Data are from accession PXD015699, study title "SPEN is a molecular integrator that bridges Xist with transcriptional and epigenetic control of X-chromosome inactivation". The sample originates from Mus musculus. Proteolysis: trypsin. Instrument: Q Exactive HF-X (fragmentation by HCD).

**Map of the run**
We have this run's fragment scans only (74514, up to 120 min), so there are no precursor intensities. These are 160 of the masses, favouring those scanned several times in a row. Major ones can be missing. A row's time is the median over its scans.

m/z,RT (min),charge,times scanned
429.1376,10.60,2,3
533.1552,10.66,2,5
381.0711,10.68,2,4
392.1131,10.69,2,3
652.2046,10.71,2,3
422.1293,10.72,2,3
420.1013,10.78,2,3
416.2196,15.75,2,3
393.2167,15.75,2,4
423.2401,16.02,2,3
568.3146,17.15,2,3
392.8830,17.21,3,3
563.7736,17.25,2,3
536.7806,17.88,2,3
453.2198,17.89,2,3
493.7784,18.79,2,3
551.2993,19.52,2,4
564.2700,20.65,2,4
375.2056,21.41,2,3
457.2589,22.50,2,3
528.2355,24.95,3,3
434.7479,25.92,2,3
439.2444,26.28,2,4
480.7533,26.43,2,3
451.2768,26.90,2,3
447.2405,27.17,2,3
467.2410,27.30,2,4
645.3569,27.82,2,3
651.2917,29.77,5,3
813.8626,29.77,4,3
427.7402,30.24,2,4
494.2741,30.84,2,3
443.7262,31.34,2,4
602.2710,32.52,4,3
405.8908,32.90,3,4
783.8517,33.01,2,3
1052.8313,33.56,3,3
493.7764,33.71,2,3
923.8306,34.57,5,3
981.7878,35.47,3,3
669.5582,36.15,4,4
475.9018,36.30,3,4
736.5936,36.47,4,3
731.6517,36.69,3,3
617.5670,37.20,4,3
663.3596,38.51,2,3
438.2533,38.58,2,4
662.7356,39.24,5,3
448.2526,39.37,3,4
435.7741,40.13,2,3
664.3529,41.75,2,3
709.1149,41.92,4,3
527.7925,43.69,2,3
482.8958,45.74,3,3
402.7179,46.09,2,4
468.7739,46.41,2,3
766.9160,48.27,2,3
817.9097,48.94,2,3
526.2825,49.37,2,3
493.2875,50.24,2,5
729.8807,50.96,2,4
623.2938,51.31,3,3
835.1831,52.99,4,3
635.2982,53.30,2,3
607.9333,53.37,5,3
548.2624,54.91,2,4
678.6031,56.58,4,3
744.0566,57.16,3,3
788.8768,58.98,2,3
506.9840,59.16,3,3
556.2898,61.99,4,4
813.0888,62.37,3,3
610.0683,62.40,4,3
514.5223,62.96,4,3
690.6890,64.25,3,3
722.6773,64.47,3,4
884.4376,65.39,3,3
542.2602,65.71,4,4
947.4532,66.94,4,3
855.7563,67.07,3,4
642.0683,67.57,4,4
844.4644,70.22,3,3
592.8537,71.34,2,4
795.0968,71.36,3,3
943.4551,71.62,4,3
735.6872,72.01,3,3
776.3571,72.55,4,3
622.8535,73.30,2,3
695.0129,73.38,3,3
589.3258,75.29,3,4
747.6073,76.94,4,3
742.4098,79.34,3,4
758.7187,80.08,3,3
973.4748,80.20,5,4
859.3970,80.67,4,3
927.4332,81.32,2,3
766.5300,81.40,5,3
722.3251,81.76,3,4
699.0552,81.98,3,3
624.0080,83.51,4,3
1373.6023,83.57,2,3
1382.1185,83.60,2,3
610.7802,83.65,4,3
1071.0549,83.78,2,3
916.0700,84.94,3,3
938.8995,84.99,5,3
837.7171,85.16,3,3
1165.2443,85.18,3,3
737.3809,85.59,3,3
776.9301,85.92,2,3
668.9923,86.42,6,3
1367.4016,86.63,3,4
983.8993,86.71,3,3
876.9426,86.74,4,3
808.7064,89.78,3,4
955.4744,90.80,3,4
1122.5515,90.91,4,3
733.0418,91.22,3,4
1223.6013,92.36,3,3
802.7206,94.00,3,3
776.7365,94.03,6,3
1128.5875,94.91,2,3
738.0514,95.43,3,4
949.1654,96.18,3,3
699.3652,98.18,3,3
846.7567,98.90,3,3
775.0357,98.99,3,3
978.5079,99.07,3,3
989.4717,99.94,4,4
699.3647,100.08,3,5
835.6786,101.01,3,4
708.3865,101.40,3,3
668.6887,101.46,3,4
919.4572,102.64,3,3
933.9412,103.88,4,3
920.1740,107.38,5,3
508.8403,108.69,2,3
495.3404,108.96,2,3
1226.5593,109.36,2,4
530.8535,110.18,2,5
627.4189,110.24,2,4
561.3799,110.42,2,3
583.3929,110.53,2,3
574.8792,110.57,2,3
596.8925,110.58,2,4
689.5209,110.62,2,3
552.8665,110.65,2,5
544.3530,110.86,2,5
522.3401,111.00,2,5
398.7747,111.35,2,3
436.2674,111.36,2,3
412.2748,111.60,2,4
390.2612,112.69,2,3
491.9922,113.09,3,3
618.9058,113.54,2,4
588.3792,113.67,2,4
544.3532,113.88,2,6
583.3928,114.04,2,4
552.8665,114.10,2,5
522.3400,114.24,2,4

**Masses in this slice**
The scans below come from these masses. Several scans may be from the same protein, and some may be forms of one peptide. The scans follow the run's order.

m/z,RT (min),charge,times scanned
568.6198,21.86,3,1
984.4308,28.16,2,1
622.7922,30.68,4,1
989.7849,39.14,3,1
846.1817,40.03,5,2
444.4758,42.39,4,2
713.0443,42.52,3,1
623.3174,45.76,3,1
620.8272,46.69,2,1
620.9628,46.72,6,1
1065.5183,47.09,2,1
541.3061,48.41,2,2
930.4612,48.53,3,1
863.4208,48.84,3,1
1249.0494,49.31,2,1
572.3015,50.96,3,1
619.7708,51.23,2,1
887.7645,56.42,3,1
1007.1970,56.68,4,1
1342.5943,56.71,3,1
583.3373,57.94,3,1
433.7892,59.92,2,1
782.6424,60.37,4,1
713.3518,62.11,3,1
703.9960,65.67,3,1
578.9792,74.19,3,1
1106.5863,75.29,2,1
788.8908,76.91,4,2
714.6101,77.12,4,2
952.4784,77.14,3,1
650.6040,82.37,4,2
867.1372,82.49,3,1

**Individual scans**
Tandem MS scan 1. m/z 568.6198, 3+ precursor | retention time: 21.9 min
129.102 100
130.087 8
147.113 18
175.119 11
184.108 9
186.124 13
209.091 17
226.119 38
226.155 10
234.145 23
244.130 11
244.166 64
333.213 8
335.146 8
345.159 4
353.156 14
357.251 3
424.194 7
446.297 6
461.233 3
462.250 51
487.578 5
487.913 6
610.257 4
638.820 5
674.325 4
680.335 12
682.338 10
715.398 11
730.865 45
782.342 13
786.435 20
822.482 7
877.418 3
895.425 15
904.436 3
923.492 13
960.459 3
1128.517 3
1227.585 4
Peak labels: y1+ 147.113, y2+ 234.145, y3+ 333.213, y4+ 446.297, y11++ 638.820, y12++ 682.338, y13++ 730.865, y13+++ 487.578, b2+ 244.130, y1-H2O+ 129.102, y1-NH3+ 130.087, b2-H2O+ 226.119, y13+++ iso1 487.913
Proposed peptide: DKPSSENNEEKLVSK
Chance of being right: 99%
Other candidates: none found
Source protein: AT-rich interactive domain-containing protein 1A (Arid1a, A2BH40)

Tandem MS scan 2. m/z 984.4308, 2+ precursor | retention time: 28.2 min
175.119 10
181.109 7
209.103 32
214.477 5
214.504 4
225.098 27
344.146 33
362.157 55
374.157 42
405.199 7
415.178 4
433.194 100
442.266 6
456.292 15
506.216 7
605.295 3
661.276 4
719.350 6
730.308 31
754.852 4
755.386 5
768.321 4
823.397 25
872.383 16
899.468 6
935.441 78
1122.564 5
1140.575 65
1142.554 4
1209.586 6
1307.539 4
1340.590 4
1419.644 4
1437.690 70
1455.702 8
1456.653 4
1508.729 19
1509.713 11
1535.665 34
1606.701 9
Peak labels: y1+ 175.119, y4+ 456.292, y10+ 899.468, y13+ 1140.575, y16+ 1535.665, y17+ 1606.701, y18++ 872.383, b2+ 225.098, b3+ 362.157, b4+ 433.194, y13-H2O+ 1122.564, y14-H3PO4+ 1209.586, y16-H3PO4+ 1437.690, y16-H3PO4++ 719.350, y17-H3PO4+ 1508.729, y18-H3PO4++ 823.397, b3-H2O+ 344.146, b4-H2O+ 415.178, b7-H3PO4+ 730.308, a4+ 405.199, prec-H3PO4++ 935.441, internal-HA-CO 181.109, internal-HA 209.103
Proposed peptide: SHHAPMS[Phospho]PGSSGGGGQPLAR
Chance of being right: 90%
Other candidates: none found
Source protein: AT-rich interactive domain-containing protein 1A (Arid1a, A2BH40)

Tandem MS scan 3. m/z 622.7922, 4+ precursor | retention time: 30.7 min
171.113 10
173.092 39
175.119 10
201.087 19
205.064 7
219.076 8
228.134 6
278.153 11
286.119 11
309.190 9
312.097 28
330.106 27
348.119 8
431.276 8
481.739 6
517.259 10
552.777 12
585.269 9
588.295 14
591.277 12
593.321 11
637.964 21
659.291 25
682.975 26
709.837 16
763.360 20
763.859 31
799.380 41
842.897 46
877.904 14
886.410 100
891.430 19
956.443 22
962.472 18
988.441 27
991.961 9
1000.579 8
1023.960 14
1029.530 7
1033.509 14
Peak labels: y2+ 278.153, y8+ 891.430, y9+ 962.472, y9++ 481.739, y10+ 1033.509, y10++ 517.259, y11++ 552.777, y12++ 588.295, y15++ 709.837, y22+++ 763.360, b2+ 201.087, a2+ 173.092
Proposed peptide: AEQQQREEAGGEAAAAAAERGEMK
Chance of being right: 90%
Other candidates: none found
Source protein: AT-rich interactive domain-containing protein 1A (Arid1a, A2BH40)

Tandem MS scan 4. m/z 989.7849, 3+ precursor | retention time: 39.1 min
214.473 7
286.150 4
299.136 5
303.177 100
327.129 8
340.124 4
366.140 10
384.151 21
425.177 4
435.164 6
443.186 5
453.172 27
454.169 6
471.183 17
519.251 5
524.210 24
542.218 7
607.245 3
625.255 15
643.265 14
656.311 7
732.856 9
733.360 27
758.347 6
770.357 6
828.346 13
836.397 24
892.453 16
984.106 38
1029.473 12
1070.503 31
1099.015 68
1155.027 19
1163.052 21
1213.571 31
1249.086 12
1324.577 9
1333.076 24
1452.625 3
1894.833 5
Peak labels: y2+ 303.177, y4+ 519.251, y5+ 656.311, y8+ 1029.473, y12++ 758.347, y14++ 836.397, y18++ 1070.503, y19++ 1099.015, y20++ 1163.052, y21++ 1213.571, y22++ 1249.086, b3+ 327.129, b4+ 384.151, b5+ 471.183, b6+ 542.218, b7+ 643.265, b9+ 828.346, b25++ 1333.076, y2-NH3+ 286.150, b4-H2O+ 366.140, b5-H2O+ 453.172, b6-H2O+ 524.210, b7-H2O+ 625.255, b25-NH3++ 1324.577, a3+ 299.136, a5+ 443.186, prec-NH3+++ 984.106
Proposed peptide: [Gln->pyro-Glu]-QNTGSATQGPAYHGVNRTDEMLHTDQR
Chance of being right: 99%
Other candidates: none found
Source protein: AT-rich interactive domain-containing protein 1A (Arid1a, A2BH40)

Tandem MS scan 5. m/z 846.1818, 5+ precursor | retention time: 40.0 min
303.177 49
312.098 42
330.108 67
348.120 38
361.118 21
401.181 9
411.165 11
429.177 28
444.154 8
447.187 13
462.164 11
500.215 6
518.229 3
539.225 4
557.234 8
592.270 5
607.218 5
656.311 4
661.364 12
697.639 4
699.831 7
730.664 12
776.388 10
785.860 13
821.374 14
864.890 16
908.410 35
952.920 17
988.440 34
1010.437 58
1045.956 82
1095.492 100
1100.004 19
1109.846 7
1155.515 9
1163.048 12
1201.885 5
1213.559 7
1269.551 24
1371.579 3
Relative to scan 4, this peptide measures about 1259.54 Da heavier. Shared peaks include that scan's y2+, y5+, y20++ and y21++.
Peak labels: y2+ 303.177, y5+ 656.311, y20++ 1163.048, y21++ 1213.559, b3+ 361.118, b4+ 462.164, b11+ 1371.579, y3-NH3+ 401.181, b4-H2O+ 444.154, b5-H2O+ 607.218, b23-H2O++ 1269.551
Proposed peptide: NDMTYNYANRQNTGSATQGPAYHGVNRTDEMLHTDQR
Chance of being right: 60%
Other candidates: none found
Source protein: AT-rich interactive domain-containing protein 1A (Arid1a, A2BH40), if the peptide is right

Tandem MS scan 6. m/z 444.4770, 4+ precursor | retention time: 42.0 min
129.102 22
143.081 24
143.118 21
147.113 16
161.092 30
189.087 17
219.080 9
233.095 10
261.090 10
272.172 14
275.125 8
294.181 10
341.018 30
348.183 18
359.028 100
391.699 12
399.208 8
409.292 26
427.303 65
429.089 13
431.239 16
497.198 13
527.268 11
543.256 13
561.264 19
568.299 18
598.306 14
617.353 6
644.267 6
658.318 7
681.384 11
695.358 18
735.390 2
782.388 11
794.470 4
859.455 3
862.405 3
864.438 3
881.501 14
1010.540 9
Peak labels: y3+ 399.208, y4+ 527.268, y5+ 598.306, y6+ 695.358, y6++ 348.183, y7+ 782.388, y7++ 391.699, b5-H2O+ 561.264, b6-H2O+ 658.318, b8-H2O+ 862.405, a2+ 189.087
Proposed peptide: ESSKFPFGISPAQSHR
Chance of being right: 90%
Other candidates: none found
Source protein: AT-rich interactive domain-containing protein 1A (Arid1a, A2BH40)
Further peaks fit a co-eluting peptide: TSMESLIHHFK, 3+, precursor 443.89. Ions: y1+ 147.113, y2+ 294.181, y3+ 431.239, y4+ 568.299, y5+ 681.384, y6+ 794.470, y7+ 881.501, y8+ 1010.540

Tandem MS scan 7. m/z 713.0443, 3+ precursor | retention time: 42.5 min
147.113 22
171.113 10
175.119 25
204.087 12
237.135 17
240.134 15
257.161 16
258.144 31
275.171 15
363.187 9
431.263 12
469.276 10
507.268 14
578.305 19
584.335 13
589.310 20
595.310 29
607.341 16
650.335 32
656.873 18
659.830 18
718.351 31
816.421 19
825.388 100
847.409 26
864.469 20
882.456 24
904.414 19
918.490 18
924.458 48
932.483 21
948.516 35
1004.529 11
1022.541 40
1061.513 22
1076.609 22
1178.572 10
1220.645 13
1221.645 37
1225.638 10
Peak labels: y1+ 147.113, y2+ 275.171, y4+ 431.263, y8+ 948.516, y9+ 1076.609, y10++ 607.341, y11++ 656.873, b6+ 825.388, b7+ 924.458, b8+ 1061.513, b9++ 595.310, b10++ 659.830, b14++ 882.456, y2-H2O+ 257.161, y2-NH3+ 258.144, internal-VH 237.135
Proposed peptide: LRNYYDVHKELFQGVQK
Chance of being right: 99%
Other candidates: none found
Source protein: Protein regulator of cytokinesis 1 (Prc1, Q99K43)

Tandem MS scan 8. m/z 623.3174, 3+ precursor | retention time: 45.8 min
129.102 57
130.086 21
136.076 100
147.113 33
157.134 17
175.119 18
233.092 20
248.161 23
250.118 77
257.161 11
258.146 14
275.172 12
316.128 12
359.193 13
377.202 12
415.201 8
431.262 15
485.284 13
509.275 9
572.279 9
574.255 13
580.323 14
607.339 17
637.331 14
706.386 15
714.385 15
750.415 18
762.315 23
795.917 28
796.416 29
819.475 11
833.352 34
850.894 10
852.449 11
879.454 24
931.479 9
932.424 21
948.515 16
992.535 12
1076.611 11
Relative to scan 7, this peptide measures about 269.18 Da lighter. Recurring here: scan 7's y1+, y2+, y4+, y8+, y9+ and y10++.
Peak labels: y1+ 147.113, y2+ 275.172, y4+ 431.262, y6+ 706.386, y7+ 819.475, y8+ 948.515, y9+ 1076.611, y10++ 607.339, y12++ 714.385, y13++ 795.917, y1-H2O+ 129.102, y1-NH3+ 130.086, y2-H2O+ 257.161, y2-NH3+ 258.146, a2+ 250.118, imm Y 136.076, y13++ iso1 796.416
Proposed peptide: NYYDVHKELFQGVQK
Chance of being right: 99%
Other candidates: none found
Source protein: Protein regulator of cytokinesis 1 (Prc1, Q99K43)

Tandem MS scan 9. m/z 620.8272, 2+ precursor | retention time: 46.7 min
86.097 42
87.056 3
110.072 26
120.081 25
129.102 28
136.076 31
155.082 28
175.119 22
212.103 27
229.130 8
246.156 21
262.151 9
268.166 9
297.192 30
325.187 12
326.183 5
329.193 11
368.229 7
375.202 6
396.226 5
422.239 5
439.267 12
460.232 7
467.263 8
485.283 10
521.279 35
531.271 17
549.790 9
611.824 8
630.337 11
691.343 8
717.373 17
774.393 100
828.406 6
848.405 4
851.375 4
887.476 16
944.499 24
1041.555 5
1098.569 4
Peak labels: y1+ 175.119, y3+ 329.193, y4+ 460.232, y5+ 531.271, y6+ 630.337, y7+ 717.373, y8+ 774.393, y9+ 887.476, y10+ 944.499, y11+ 1041.555, y11++ 521.279, y12+ 1098.569, y12++ 549.790, b6+ 467.263, a6+ 439.267, prec-H2O++ 611.824, internal-GP 155.082, internal-GPG 212.103, internal-PGL 268.166, internal-GPGL 325.187, imm L/I 86.097
Proposed peptide: AAGPGLGSVAMGPR
Chance of being right: 99%
Other candidates: none found
Source protein: AT-rich interactive domain-containing protein 1A (Arid1a, A2BH40)

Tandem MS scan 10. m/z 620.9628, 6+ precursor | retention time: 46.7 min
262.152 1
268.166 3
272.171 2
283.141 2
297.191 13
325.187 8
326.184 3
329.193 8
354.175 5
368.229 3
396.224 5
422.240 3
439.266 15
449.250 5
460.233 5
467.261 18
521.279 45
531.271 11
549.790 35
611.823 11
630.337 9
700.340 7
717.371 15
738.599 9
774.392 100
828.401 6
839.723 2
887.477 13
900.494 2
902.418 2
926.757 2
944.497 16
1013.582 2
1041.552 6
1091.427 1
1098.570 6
Peak labels: y2+ 272.171, y3+ 329.193, y4+ 460.233, y5+ 531.271, y6+ 630.337, y7+ 717.371, y8+ 774.392, y9+ 887.477, y10+ 944.497, y11+ 1041.552, y11++ 521.279, y12+ 1098.570, y12++ 549.790, b3+ 297.191, y7-NH3+ 700.340, y14-H2O++ 611.823, internal-PGL 268.166, internal-QGP 283.141, internal-GPGL 325.187
Proposed peptide: KAPGSDPFMSSGQGPNGGMGDPYSRAAGPGLGSVAMGPR with an M+2 precursor
Chance of being right: 80%
Other candidates: KAPGSDPFMSSGQGPN[Deamidated]GGMGDPYSRAAGPGLGSVAMGPR with an M+1 precursor (prob. 10%)
Deamidation and a 13C precursor both add about 1 Da.
Source protein: AT-rich interactive domain-containing protein 1A (Arid1a, A2BH40)

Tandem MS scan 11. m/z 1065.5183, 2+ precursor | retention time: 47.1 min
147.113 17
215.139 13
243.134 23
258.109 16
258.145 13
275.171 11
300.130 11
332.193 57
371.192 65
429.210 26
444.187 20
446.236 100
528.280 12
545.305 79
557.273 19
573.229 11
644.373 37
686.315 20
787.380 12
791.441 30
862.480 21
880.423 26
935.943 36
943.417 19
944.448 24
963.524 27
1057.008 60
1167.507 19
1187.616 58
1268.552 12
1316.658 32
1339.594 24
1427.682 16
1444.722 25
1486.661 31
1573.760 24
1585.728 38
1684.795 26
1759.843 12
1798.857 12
Peak labels: y1+ 147.113, y2+ 275.171, y3+ 332.193, y4+ 446.236, y5+ 545.305, y6+ 644.373, y7+ 791.441, y8+ 862.480, y9+ 963.524, y11+ 1187.616, y12+ 1316.658, y13+ 1444.722, y14+ 1573.760, y14++ 787.380, y15+ 1759.843, y15++ 880.423, y16++ 944.448, b2+ 243.134, b3+ 371.192, b4+ 557.273, b5+ 686.315, b7+ 943.417, b9+ 1167.507, b10+ 1268.552, b11+ 1339.594, b12+ 1486.661, b13+ 1585.728, b14+ 1684.795, y2-NH3+ 258.145, y4-NH3+ 429.210, y5-NH3+ 528.280, y13-NH3+ 1427.682, y16-NH3++ 935.943, a2+ 215.139, prec-NH3++ 1057.008, internal-EQ 258.109, internal-NGQ 300.130, internal-EQW 444.187, internal-EQWE 573.229
Proposed peptide: IEQWEQEHSTAFVVNGQK
Chance of being right: 99%
Other candidates: none found
Source protein: Protein regulator of cytokinesis 1 (Prc1, Q99K43)

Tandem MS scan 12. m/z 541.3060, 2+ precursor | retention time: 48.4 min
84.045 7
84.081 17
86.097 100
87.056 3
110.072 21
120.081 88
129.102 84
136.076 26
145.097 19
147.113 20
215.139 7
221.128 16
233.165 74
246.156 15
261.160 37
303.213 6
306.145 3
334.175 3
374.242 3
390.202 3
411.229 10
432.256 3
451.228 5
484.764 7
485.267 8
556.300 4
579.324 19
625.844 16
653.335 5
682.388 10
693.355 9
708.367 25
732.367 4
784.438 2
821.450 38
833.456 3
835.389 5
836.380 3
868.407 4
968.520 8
Peak labels: y1+ 147.113, y2+ 303.213, y3+ 432.256, y4+ 579.324, y5+ 708.367, y6+ 821.450, y6++ 411.229, y7+ 968.520, y7++ 484.764, b2+ 261.160, b3+ 374.242, y1-H2O+ 129.102, a2+ 233.165, internal-FLE 390.202, imm E-H2O 84.045, imm K-NH3 84.081, imm L/I 86.097, imm F 120.081, y7++ iso1 485.267
Proposed peptide: LFLEFERK
Chance of being right: 99%
Other candidates: none found
Source protein: Protein regulator of cytokinesis 1 (Prc1, Q99K43)

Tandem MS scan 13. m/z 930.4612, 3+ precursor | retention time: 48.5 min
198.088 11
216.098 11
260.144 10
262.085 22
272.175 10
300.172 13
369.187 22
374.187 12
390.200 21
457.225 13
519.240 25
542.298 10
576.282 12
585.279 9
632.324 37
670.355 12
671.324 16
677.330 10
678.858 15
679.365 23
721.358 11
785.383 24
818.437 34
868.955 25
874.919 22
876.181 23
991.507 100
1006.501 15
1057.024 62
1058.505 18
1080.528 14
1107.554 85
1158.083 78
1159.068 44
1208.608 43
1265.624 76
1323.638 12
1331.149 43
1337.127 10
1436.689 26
Peak labels: y7+ 785.383, y15++ 818.437, y16++ 868.955, y19++ 991.507, y20++ 1057.024, y21++ 1107.554, y22++ 1158.083, y23++ 1208.608, y24++ 1265.624, y25++ 1331.149, b2+ 260.144, b3+ 374.187, b5+ 576.282, b6+ 677.330, b4-H2O+ 457.225, internal-NT-H2O 198.088, internal-NT 216.098
Proposed peptide: KMNTTTMSSATPNSSIRPVFGGSVYR
Chance of being right: 90%
Other candidates: none found
Source protein: Protein regulator of cytokinesis 1 (Prc1, Q99K43)

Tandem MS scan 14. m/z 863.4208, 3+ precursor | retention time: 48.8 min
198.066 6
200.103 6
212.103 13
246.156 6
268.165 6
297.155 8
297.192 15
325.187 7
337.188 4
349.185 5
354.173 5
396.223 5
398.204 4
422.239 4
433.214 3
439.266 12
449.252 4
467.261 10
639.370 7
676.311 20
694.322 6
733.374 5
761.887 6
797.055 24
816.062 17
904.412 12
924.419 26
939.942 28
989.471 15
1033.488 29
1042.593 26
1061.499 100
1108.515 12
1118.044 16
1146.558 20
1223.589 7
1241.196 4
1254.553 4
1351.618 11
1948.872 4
Peak labels: y8+ 924.419, y15++ 904.412, y16++ 939.942, y17++ 989.471, y19++ 1061.499, y20++ 1118.044, y21++ 1146.558, y22+++ 797.055, y23++ 1223.589, y23+++ 816.062, b3+ 200.103, b4+ 297.155, b5+ 354.173, b6+ 467.261, b6-H2O+ 449.252, a6+ 439.266, internal-GPG 212.103, internal-PGL 268.165, internal-GPGL 325.187
Proposed peptide: AAGPGLGSVAMGPR[Methyl]QHYPYGGPYDR
Chance of being right: 35%
Other candidates: none found
Source protein: AT-rich interactive domain-containing protein 1A (Arid1a, A2BH40), if the peptide is right

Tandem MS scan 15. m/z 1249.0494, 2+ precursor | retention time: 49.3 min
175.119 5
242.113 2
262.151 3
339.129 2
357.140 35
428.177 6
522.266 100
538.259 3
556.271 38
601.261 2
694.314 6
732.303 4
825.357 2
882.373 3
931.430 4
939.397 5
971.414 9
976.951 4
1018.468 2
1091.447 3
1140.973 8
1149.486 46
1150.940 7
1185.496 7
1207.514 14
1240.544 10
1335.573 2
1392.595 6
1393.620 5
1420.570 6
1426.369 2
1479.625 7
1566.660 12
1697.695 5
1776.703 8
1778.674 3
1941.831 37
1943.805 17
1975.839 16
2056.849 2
Peak labels: y1+ 175.119, y2+ 262.151, y4+ 522.266, y6+ 694.314, y7+ 825.357, y8+ 882.373, y9+ 939.397, y12+ 1207.514, y13+ 1335.573, y14+ 1392.595, y15+ 1479.625, y16+ 1566.660, y17+ 1697.695, y19+ 1941.831, y19++ 971.414, y20+ 2056.849, y23++ 1149.486, b6+ 556.271, b9+ 931.430, b10+ 1018.468, b21+ 1975.839, y23-NH3++ 1140.973, b6-H2O+ 538.259, prec-NH3++ 1240.544, internal-PGS 242.113, internal-PGSD 357.140, internal-PGSDPF 601.261
Proposed peptide: KAPGSDPFMSSGQGPNGGMGDPYSR
Chance of being right: 99%
Other candidates: none found
Source protein: AT-rich interactive domain-containing protein 1A (Arid1a, A2BH40)

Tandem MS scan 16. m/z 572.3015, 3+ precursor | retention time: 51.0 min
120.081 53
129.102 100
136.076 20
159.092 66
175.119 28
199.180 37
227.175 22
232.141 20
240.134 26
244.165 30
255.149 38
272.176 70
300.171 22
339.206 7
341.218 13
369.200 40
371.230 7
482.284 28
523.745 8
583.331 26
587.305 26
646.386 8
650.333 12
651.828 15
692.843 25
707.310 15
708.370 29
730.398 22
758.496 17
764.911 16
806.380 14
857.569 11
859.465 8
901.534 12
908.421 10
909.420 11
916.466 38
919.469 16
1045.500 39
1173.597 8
Peak labels: y1+ 175.119, y2+ 232.141, y3+ 369.200, y4+ 482.284, y5+ 583.331, y6+ 730.398, y8+ 916.466, y9+ 1045.500, y10+ 1173.597, y10++ 587.305, y11++ 651.828, y12++ 708.370, y13++ 764.911, b2+ 300.171, a2+ 272.176, internal-LI-CO 199.180, internal-LI 227.175, internal-IEK 371.230, imm F 120.081, imm W 159.092
Proposed peptide: WLIEKEGEFTLHGR
Chance of being right: 99%
Other candidates: none found
Source protein: Non-structural maintenance of chromosomes element 1 homolog (Nsmce1, Q9D720)

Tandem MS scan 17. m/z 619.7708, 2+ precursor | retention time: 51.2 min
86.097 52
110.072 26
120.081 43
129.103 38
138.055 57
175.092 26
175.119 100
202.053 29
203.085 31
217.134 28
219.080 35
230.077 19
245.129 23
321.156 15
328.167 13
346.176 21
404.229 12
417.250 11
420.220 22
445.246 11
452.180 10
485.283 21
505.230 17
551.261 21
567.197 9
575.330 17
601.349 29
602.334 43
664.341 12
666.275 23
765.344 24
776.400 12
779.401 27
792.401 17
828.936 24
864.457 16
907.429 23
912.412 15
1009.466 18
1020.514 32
Peak labels: y4+ 452.180, y6+ 666.275, y7+ 765.344, y8+ 912.412, y9+ 1009.466, b2+ 230.077, y1-H2O+ 129.103, imm F 120.081
Proposed peptide: NDPFVVDCSDK
Chance of being right: 99%
Other candidates: none found
Source protein: AT-rich interactive domain-containing protein 1A (Arid1a, A2BH40)
Further peaks fit a co-eluting peptide: AM[Oxidation]LDQLMGTSR, 2+, precursor 619.80. Ions: y1+ 175.119, b2+ 219.080, y4+ 420.220, y5+ 551.261, y6+ 664.341, y7+ 792.401, y8+ 907.429, y9+ 1020.514

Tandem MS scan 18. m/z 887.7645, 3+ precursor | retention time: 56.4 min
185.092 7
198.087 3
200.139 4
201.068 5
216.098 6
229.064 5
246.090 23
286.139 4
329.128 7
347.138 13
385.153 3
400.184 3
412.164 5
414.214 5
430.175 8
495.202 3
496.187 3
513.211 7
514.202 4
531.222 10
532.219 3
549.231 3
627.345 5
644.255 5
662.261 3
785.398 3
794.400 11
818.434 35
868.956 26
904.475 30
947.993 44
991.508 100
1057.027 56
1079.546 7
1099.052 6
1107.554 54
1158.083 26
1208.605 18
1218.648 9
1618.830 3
Relative to scan 13, this peptide measures about 128.09 Da lighter. Recurring here: scan 13's y7+, y15++, y16++, y19++, y20++, y21++, y22++ and y23++. Moved by the same mass: scan 13's b3+ to 246.090 (b2+ here), b6+ to 549.231 (b5+ here).
Peak labels: y7+ 785.398, y15++ 818.434, y16++ 868.956, y17++ 904.475, y18++ 947.993, y19++ 991.508, y20++ 1057.027, y21++ 1107.554, y22++ 1158.083, y23++ 1208.605, b2+ 246.090, b3+ 347.138, b5+ 549.231, y15-NH3+ 1618.830, b2-NH3+ 229.064, b3-H2O+ 329.128, b4-H2O+ 430.175, b5-H2O+ 531.222, b6-H2O+ 662.261, internal-NT-H2O 198.087, internal-NT 216.098, internal-TPNS 400.184
Proposed peptide: MNTTTMSSATPNSSIRPVFGGSVYR
Chance of being right: 90%
Other candidates: none found
Source protein: Protein regulator of cytokinesis 1 (Prc1, Q99K43)

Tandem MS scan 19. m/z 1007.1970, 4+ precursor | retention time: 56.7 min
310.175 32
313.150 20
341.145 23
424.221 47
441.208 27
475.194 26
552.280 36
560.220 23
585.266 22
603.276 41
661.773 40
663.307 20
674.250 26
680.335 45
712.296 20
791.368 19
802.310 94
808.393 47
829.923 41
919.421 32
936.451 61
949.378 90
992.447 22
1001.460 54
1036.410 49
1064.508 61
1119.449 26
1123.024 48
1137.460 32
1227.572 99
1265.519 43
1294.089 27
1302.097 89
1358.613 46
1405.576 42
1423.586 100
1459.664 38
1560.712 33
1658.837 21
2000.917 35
Peak labels: y2+ 310.175, y3+ 424.221, y4+ 552.280, y5+ 680.335, y6+ 808.393, y7+ 936.451, y8+ 1064.508, y9+ 1227.572, y10+ 1358.613, y11+ 1459.664, y12+ 1560.712, y16+ 2000.917, y18++ 1123.024, y22++ 1302.097, b6+ 674.250, b7+ 802.310, b8+ 949.378, b8++ 475.194, b9+ 1036.410, b10+ 1137.460, b11+ 1265.519, b12++ 661.773, b13+ 1423.586, b13++ 712.296, y5-NH3+ 663.307, y6-NH3+ 791.368, y7-NH3+ 919.421, y16-NH3++ 992.447, b10-H2O+ 1119.449, b13-H2O+ 1405.576, internal-PSQ 313.150, internal-PSQQ 441.208, internal-PSSSPF 603.276
Proposed peptide: HDSYGNQFSTQGTPSSSPFPSQQTTMYQQQQQNYK
Chance of being right: 99%
Other candidates: none found
Source protein: AT-rich interactive domain-containing protein 1A (Arid1a, A2BH40)

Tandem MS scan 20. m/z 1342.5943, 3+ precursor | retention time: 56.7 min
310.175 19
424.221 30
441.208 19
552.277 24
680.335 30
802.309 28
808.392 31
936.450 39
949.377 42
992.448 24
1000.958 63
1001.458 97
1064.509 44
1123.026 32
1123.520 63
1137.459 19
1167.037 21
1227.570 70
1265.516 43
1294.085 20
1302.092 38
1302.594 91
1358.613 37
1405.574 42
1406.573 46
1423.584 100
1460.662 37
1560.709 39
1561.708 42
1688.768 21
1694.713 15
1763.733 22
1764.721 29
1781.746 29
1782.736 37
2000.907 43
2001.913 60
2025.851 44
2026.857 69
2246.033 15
Same neutral mass as scan 19, at another charge and at about the same time. Shared peaks include that scan's y7+, y8+, y9+, y10+, y12+, y16+, y18++ and y22++.
Peak labels: y2+ 310.175, y3+ 424.221, y4+ 552.277, y5+ 680.335, y6+ 808.392, y7+ 936.450, y8+ 1064.509, y9+ 1227.570, y10+ 1358.613, y12+ 1560.709, y13+ 1688.768, y16+ 2000.907, y16++ 1000.958, y18++ 1123.026, y22++ 1302.092, b7+ 802.309, b8+ 949.377, b10+ 1137.459, b11+ 1265.516, b13+ 1423.584, b16+ 1694.713, b17+ 1781.746, b19+ 2025.851, y16-NH3++ 992.448, b13-H2O+ 1405.574, b17-H2O+ 1763.733, internal-PSQQ 441.208, y16++ iso1 1001.458, y18++ iso1 1123.520, y22++ iso1 1302.594, b13-H2O+ iso1 1406.573, y12+ iso1 1561.708, b17-H2O+ iso1 1764.721, b17+ iso1 1782.736, y16+ iso1 2001.913, b19+ iso1 2026.857
Proposed peptide: HDSYGNQFSTQGTPSSSPFPSQQTTMYQQQQQNYK
Chance of being right: 99%
Other candidates: none found
Source protein: AT-rich interactive domain-containing protein 1A (Arid1a, A2BH40)

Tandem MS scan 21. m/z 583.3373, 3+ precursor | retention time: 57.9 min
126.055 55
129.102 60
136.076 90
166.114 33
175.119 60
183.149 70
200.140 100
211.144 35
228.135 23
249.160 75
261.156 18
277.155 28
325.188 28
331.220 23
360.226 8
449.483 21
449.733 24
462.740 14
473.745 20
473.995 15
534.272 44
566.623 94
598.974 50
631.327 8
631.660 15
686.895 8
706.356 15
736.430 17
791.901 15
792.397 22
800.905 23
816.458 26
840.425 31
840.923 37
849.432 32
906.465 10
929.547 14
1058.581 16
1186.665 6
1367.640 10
Peak labels: y2+ 261.156, y3+ 360.226, y8+ 816.458, y9+ 929.547, y10+ 1058.581, y13++ 686.895, y14++ 736.430, b2+ 277.155, y1-H2O+ 129.102, a2+ 249.160, internal-IGG 228.135, imm Y 136.076
Proposed peptide: LYVSVKEIGGLTQVNK
Chance of being right: 99%
Other candidates: none found
Source protein: AT-rich interactive domain-containing protein 1A (Arid1a, A2BH40)

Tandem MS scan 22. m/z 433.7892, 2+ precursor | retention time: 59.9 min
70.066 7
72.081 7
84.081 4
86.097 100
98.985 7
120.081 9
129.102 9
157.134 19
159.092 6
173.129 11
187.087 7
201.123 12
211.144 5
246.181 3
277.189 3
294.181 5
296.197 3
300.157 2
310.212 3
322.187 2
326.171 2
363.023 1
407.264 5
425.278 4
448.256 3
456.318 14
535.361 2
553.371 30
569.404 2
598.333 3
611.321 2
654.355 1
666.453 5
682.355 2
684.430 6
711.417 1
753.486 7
Peak labels: y4+ 456.318, y5+ 553.371, y5++ 277.189, y6+ 666.453, y7+ 753.486, b2+ 201.123, y1-H2O+ 129.102, b3-H2O+ 296.197, a2+ 173.129, prec-NH3++ 425.278, internal-LP 211.144, internal-PPV 294.181, internal-PVL 310.212, internal-LPPV 407.264, imm P 70.066, imm V 72.081, imm K-NH3 84.081, imm L/I 86.097
Proposed peptide: ISLPPVLK
Chance of being right: 99%
Other candidates: none found
Source protein: General transcription factor IIH subunit 3 (Gtf2h3, Q8VD76)

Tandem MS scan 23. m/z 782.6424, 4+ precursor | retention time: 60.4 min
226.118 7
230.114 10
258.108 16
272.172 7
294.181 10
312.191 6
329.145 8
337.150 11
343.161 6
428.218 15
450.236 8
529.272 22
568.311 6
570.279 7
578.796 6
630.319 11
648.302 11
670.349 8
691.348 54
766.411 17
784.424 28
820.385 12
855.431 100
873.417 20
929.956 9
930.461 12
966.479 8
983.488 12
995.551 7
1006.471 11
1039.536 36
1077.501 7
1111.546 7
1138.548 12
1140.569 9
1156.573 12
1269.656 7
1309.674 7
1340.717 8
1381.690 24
Peak labels: y4+ 450.236, y9+ 1039.536, y10+ 1140.569, y13+ 1381.690, y13++ 691.348, y17++ 873.417, y18++ 929.956, b6+ 670.349, b11+ 1156.573, b12+ 1269.656, b25+++ 855.431, b11-H2O+ 1138.548, b11-NH3++ 570.279, internal-TPL-H2O 294.181, internal-TPL 312.191, internal-NLD 343.161, y18++ iso1 930.461
Proposed peptide: ANKENLDLNGSILSGGYPGSTPLQHNCSIK
Chance of being right: 90%
Other candidates: none found
Source protein: Protein regulator of cytokinesis 1 (Prc1, Q99K43)

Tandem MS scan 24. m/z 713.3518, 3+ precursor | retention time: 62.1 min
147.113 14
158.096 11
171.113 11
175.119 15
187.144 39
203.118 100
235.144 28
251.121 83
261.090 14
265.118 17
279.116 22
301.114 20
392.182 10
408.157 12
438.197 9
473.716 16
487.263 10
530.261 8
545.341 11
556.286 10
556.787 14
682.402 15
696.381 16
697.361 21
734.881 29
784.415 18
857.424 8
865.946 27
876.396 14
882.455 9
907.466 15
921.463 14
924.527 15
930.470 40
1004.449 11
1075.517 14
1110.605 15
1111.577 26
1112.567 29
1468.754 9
Peak labels: y1+ 147.113, y4+ 545.341, y5+ 682.402, y7+ 924.527, y8+ 1110.605, y11+ 1468.754, y11++ 734.881, y12++ 784.415, y13++ 865.946, y14++ 930.470, b2+ 279.116, b3+ 408.157, y14-H2O++ 921.463, a2+ 251.121, internal-ME 261.090, internal-EYV 392.182
Proposed peptide: FMEYVTEQWELHRLEK
Chance of being right: 99%
Other candidates: none found
Source protein: Protein regulator of cytokinesis 1 (Prc1, Q99K43)

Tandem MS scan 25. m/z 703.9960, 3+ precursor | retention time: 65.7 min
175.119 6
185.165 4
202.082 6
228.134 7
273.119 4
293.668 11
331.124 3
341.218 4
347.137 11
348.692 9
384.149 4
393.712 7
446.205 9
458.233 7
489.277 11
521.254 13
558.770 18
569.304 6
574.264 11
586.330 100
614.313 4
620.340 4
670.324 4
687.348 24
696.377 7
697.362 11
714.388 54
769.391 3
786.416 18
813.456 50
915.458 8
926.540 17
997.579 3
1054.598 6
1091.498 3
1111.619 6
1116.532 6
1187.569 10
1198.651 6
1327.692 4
Peak labels: y5+ 620.340, y10+ 1091.498, b2+ 202.082, b11+ 1116.532
Proposed peptide: SNSVGIQDAFPDGSDPTFQK
Chance of being right: 60%
Other candidates: none found
Source protein: AT-rich interactive domain-containing protein 1A (Arid1a, A2BH40), if the peptide is right

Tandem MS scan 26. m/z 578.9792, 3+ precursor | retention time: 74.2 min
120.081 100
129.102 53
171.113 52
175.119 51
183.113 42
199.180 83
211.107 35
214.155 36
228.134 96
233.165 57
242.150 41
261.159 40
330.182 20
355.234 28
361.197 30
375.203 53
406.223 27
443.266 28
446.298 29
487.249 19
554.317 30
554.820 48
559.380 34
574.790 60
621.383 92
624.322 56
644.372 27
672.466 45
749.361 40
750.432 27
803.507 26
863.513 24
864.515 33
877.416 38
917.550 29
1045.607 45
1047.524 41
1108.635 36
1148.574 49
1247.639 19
Peak labels: y1+ 175.119, y3+ 406.223, y6+ 749.361, y7+ 877.416, y9+ 1047.524, y10+ 1148.574, y10++ 574.790, y11+ 1247.639, y11++ 624.322, b2+ 228.134, b3+ 375.203, b2-NH3+ 211.107, imm F 120.081
Proposed peptide: LNFIVTGLQDIDKCR
Chance of being right: 99%
Other candidates: none found
Source protein: Mediator of RNA polymerase II transcription subunit 10 (Med10, Q9CXU0)
Further peaks fit a co-eluting peptide: LGANMLISVLK, 2+, precursor 579.85. Ions: b2+ 171.113, b3+ 242.150, y4+ 446.298, y5+ 559.380, y6+ 672.466, y7+ 803.507, y8+ 917.550, y10+ 1045.607

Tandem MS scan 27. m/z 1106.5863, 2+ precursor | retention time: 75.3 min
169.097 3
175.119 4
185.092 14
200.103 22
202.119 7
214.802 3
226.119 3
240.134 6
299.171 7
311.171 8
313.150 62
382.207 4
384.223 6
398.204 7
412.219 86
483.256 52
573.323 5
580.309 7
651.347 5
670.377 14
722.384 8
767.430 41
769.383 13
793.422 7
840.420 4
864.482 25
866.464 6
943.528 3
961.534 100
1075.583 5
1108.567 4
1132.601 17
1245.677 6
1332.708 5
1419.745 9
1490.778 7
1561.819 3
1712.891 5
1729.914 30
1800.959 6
Peak labels: y5+ 573.323, y6+ 670.377, y7+ 767.430, y8+ 864.482, y9+ 961.534, y10+ 1075.583, y11+ 1132.601, y12+ 1245.677, y13+ 1332.708, y14+ 1419.745, y15+ 1490.778, y16+ 1561.819, y18+ 1729.914, y19+ 1800.959, b2+ 185.092, b3+ 313.150, b4+ 412.219, b5+ 483.256, b6+ 580.309, b7+ 651.347, b8+ 722.384, b9+ 793.422, y9-H2O+ 943.528, y18-NH3+ 1712.891, a4+ 384.223, internal-AP 169.097, internal-AQ 200.103, internal-APA 240.134, internal-AQV 299.171, internal-APAA 311.171, internal-LGNP 382.207, internal-PAAAS 398.204
Proposed peptide: [Acetyl]-AAQVAPAAASSLGNPPPPPSELK
Chance of being right: 99%
Other candidates: none found
Source protein: AT-rich interactive domain-containing protein 1A (Arid1a, A2BH40)

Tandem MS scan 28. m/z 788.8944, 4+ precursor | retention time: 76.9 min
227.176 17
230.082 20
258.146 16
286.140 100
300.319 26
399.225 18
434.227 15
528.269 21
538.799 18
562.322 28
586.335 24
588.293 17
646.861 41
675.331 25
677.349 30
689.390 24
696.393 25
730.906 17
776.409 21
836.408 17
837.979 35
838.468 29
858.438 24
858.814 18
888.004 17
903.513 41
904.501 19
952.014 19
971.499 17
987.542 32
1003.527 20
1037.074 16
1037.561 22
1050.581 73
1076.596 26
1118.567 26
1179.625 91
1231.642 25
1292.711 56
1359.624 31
Peak labels: y6+ 689.390, y8+ 1003.527, y9+ 1118.567, y10+ 1231.642, b2+ 227.176
Proposed peptide: ILEDEPHSKDETPLCTLLDWQDSLAKR
Chance of being right: 60%
Other candidates: none found
Source protein: AT-rich interactive domain-containing protein 1A (Arid1a, A2BH40), if the peptide is right

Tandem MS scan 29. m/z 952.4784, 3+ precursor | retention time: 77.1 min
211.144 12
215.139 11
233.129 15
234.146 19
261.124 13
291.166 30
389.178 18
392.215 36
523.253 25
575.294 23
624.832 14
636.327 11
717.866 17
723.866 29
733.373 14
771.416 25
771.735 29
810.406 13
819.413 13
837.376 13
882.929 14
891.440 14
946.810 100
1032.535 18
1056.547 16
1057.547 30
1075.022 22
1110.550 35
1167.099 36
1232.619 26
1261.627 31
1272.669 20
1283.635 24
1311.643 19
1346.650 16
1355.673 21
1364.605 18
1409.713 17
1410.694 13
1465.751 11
Peak labels: y2+ 234.146, y3+ 291.166, y4+ 392.215, y5+ 523.253, y6+ 636.327, y10+ 1032.535, y13++ 723.866, b11+ 1409.713, b17++ 1075.022, b18++ 1110.550, b19++ 1167.099, b20++ 1232.619, b22++ 1311.643, b23-NH3++ 1346.650, a2+ 215.139, prec-NH3+++ 946.810, internal-IP 211.144
Proposed peptide: ELWDRLQIPEEEREPVEAIMTGSK
Chance of being right: 90%
Other candidates: none found
Source protein: Protein regulator of cytokinesis 1 (Prc1, Q99K43)

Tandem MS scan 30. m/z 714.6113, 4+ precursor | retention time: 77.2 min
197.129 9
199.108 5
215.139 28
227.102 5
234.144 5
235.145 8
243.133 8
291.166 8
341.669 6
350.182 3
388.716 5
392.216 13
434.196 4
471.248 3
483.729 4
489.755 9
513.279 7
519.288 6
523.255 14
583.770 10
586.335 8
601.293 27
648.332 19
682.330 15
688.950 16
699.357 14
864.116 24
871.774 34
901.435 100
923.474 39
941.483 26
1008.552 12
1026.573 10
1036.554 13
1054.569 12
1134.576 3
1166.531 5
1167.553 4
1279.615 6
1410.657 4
The same neutral mass as scan 29, in a different charge state and at about the same time. Recurring here: scan 29's y2+, y3+, y4+ and y5+.
Peak labels: y2+ 234.144, y3+ 291.166, y4+ 392.216, y5+ 523.255, y16++ 901.435, y16+++ 601.293, y22+++ 871.774, b2+ 243.133, b7+ 941.483, b7++ 471.248, b8+ 1054.569, b5-H2O+ 682.330, b5-H2O++ 341.669, b7-H2O+ 923.474, b8-H2O+ 1036.554, a2+ 215.139, a8+ 1026.573, internal-PV 197.129, internal-PE-CO 199.108, internal-PE 227.102, internal-DRLQ 513.279
Proposed peptide: ELWDRLQIPEEEREPVEAIMTGSK
Chance of being right: 90%
Other candidates: none found
Source protein: Protein regulator of cytokinesis 1 (Prc1, Q99K43)

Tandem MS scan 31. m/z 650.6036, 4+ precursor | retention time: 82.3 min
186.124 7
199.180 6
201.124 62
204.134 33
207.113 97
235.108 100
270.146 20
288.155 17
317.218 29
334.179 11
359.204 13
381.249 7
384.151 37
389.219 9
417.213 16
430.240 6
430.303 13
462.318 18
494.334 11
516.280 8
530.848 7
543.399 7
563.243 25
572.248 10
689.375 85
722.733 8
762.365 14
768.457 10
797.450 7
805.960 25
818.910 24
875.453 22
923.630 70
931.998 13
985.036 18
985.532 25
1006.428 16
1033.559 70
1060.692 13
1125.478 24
Peak labels: y2+ 204.134, y3+ 317.218, y4+ 430.303, y9+ 923.630, y9++ 462.318, y10+ 1060.692, y10++ 530.848, y14++ 768.457, y18++ 985.036, y19++ 1033.559, y19+++ 689.375, b2+ 201.124, b3+ 288.155, y2-H2O+ 186.124, b3-H2O+ 270.146, b4-H2O+ 417.213, b5-H2O+ 516.280, internal-SF-CO 207.113, internal-SF 235.108, internal-SFV 334.179, internal-PGLL 381.249, internal-PGND 384.151, internal-PGLLL 494.334, y18++ iso1 985.532
Proposed peptide: SLSFVPGNDFEMSKHPGLLLILGK
Chance of being right: 90%
Other candidates: none found
Source protein: AT-rich interactive domain-containing protein 1A (Arid1a, A2BH40)

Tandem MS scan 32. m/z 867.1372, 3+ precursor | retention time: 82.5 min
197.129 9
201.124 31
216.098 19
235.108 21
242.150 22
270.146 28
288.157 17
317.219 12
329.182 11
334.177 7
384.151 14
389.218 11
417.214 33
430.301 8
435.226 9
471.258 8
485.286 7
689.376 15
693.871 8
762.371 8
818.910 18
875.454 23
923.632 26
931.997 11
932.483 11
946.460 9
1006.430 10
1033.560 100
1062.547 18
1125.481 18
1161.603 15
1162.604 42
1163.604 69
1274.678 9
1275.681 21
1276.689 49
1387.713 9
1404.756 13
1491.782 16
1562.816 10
The same neutral mass as scan 31, at another charge and at about the same time. The peaks in common include that scan's b2+, b3+, y3+, y4+, y9+ and y19++.
Peak labels: y3+ 317.219, y4+ 430.301, y9+ 923.632, y19++ 1033.560, b2+ 201.124, b3+ 288.157, b4+ 435.226, b3-H2O+ 270.146, b4-H2O+ 417.214, internal-SFV 334.177, internal-PGND 384.151
Proposed peptide: SLSFVPGNDFEMSKHPGLLLILGK
Chance of being right: 90%
Other candidates: none found
Source protein: AT-rich interactive domain-containing protein 1A (Arid1a, A2BH40)

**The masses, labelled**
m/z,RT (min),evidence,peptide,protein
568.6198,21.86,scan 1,DKPSSENNEEKLVSK,Arid1a
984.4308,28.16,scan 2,SHHAPMS[Phospho]PGSSGGGGQPLAR,Arid1a
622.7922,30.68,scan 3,AEQQQREEAGGEAAAAAAERGEMK,Arid1a
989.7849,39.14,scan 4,[Gln->pyro-Glu]-QNTGSATQGPAYHGVNRTDEMLHTDQR,Arid1a
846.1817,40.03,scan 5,NDMTYNYANRQNTGSATQGPAYHGVNRTDEMLHTDQR (uncertain),"Arid1a, if the peptide is right"
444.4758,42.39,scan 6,ESSKFPFGISPAQSHR,Arid1a
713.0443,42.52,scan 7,LRNYYDVHKELFQGVQK,Prc1
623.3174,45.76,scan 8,NYYDVHKELFQGVQK,Prc1
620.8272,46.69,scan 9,AAGPGLGSVAMGPR,Arid1a
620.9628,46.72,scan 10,KAPGSDPFMSSGQGPNGGMGDPYSRAAGPGLGSVAMGPR with an M+2 precursor (uncertain),Arid1a
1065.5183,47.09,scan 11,IEQWEQEHSTAFVVNGQK,Prc1
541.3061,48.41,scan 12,LFLEFERK,Prc1
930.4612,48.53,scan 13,KMNTTTMSSATPNSSIRPVFGGSVYR,Prc1
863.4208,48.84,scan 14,AAGPGLGSVAMGPR[Methyl]QHYPYGGPYDR (only a guess),"Arid1a, if the peptide is right"
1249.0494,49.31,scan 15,KAPGSDPFMSSGQGPNGGMGDPYSR,Arid1a
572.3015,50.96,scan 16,WLIEKEGEFTLHGR,Nsmce1
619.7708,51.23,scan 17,NDPFVVDCSDK,Arid1a
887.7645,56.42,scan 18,MNTTTMSSATPNSSIRPVFGGSVYR,Prc1
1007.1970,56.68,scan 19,HDSYGNQFSTQGTPSSSPFPSQQTTMYQQQQQNYK,Arid1a
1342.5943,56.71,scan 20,HDSYGNQFSTQGTPSSSPFPSQQTTMYQQQQQNYK,Arid1a
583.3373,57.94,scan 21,LYVSVKEIGGLTQVNK,Arid1a
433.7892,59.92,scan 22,ISLPPVLK,Gtf2h3
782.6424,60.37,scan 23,ANKENLDLNGSILSGGYPGSTPLQHNCSIK,Prc1
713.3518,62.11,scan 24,FMEYVTEQWELHRLEK,Prc1
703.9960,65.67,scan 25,SNSVGIQDAFPDGSDPTFQK (uncertain),"Arid1a, if the peptide is right"
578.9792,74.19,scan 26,LNFIVTGLQDIDKCR,Med10
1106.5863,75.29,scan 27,[Acetyl]-AAQVAPAAASSLGNPPPPPSELK,Arid1a
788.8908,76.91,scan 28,ILEDEPHSKDETPLCTLLDWQDSLAKR (uncertain),"Arid1a, if the peptide is right"
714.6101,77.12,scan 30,ELWDRLQIPEEEREPVEAIMTGSK,Prc1
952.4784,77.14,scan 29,ELWDRLQIPEEEREPVEAIMTGSK,Prc1
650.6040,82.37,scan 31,SLSFVPGNDFEMSKHPGLLLILGK,Arid1a
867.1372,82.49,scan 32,SLSFVPGNDFEMSKHPGLLLILGK,Arid1a

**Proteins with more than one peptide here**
- Scans 1, 2, 3, 4, 6, 9, 10, 15, 17, 19, 20, 21, 27, 31 and 32: 13 peptides of AT-rich interactive domain-containing protein 1A (Arid1a, A2BH40). These scans cover residues 2-24, 26-49, 359-378, 1055-1070, 1239-1277, 1337-1371, 1513-1539, 1792-1806, 1818-1828, 1933-1948 and 1988-2011 of its 2283 residues. Scans 5, 14, 25 and 28 may belong here too.
- Scans 7, 8, 11, 12, 13, 18, 23, 24, 29 and 30: 9 peptides of Protein regulator of cytokinesis 1 (Prc1, Q99K43). These scans cover residues 245-268, 341-357, 364-371, 410-443, 484-509 and 541-570 of its 603 residues.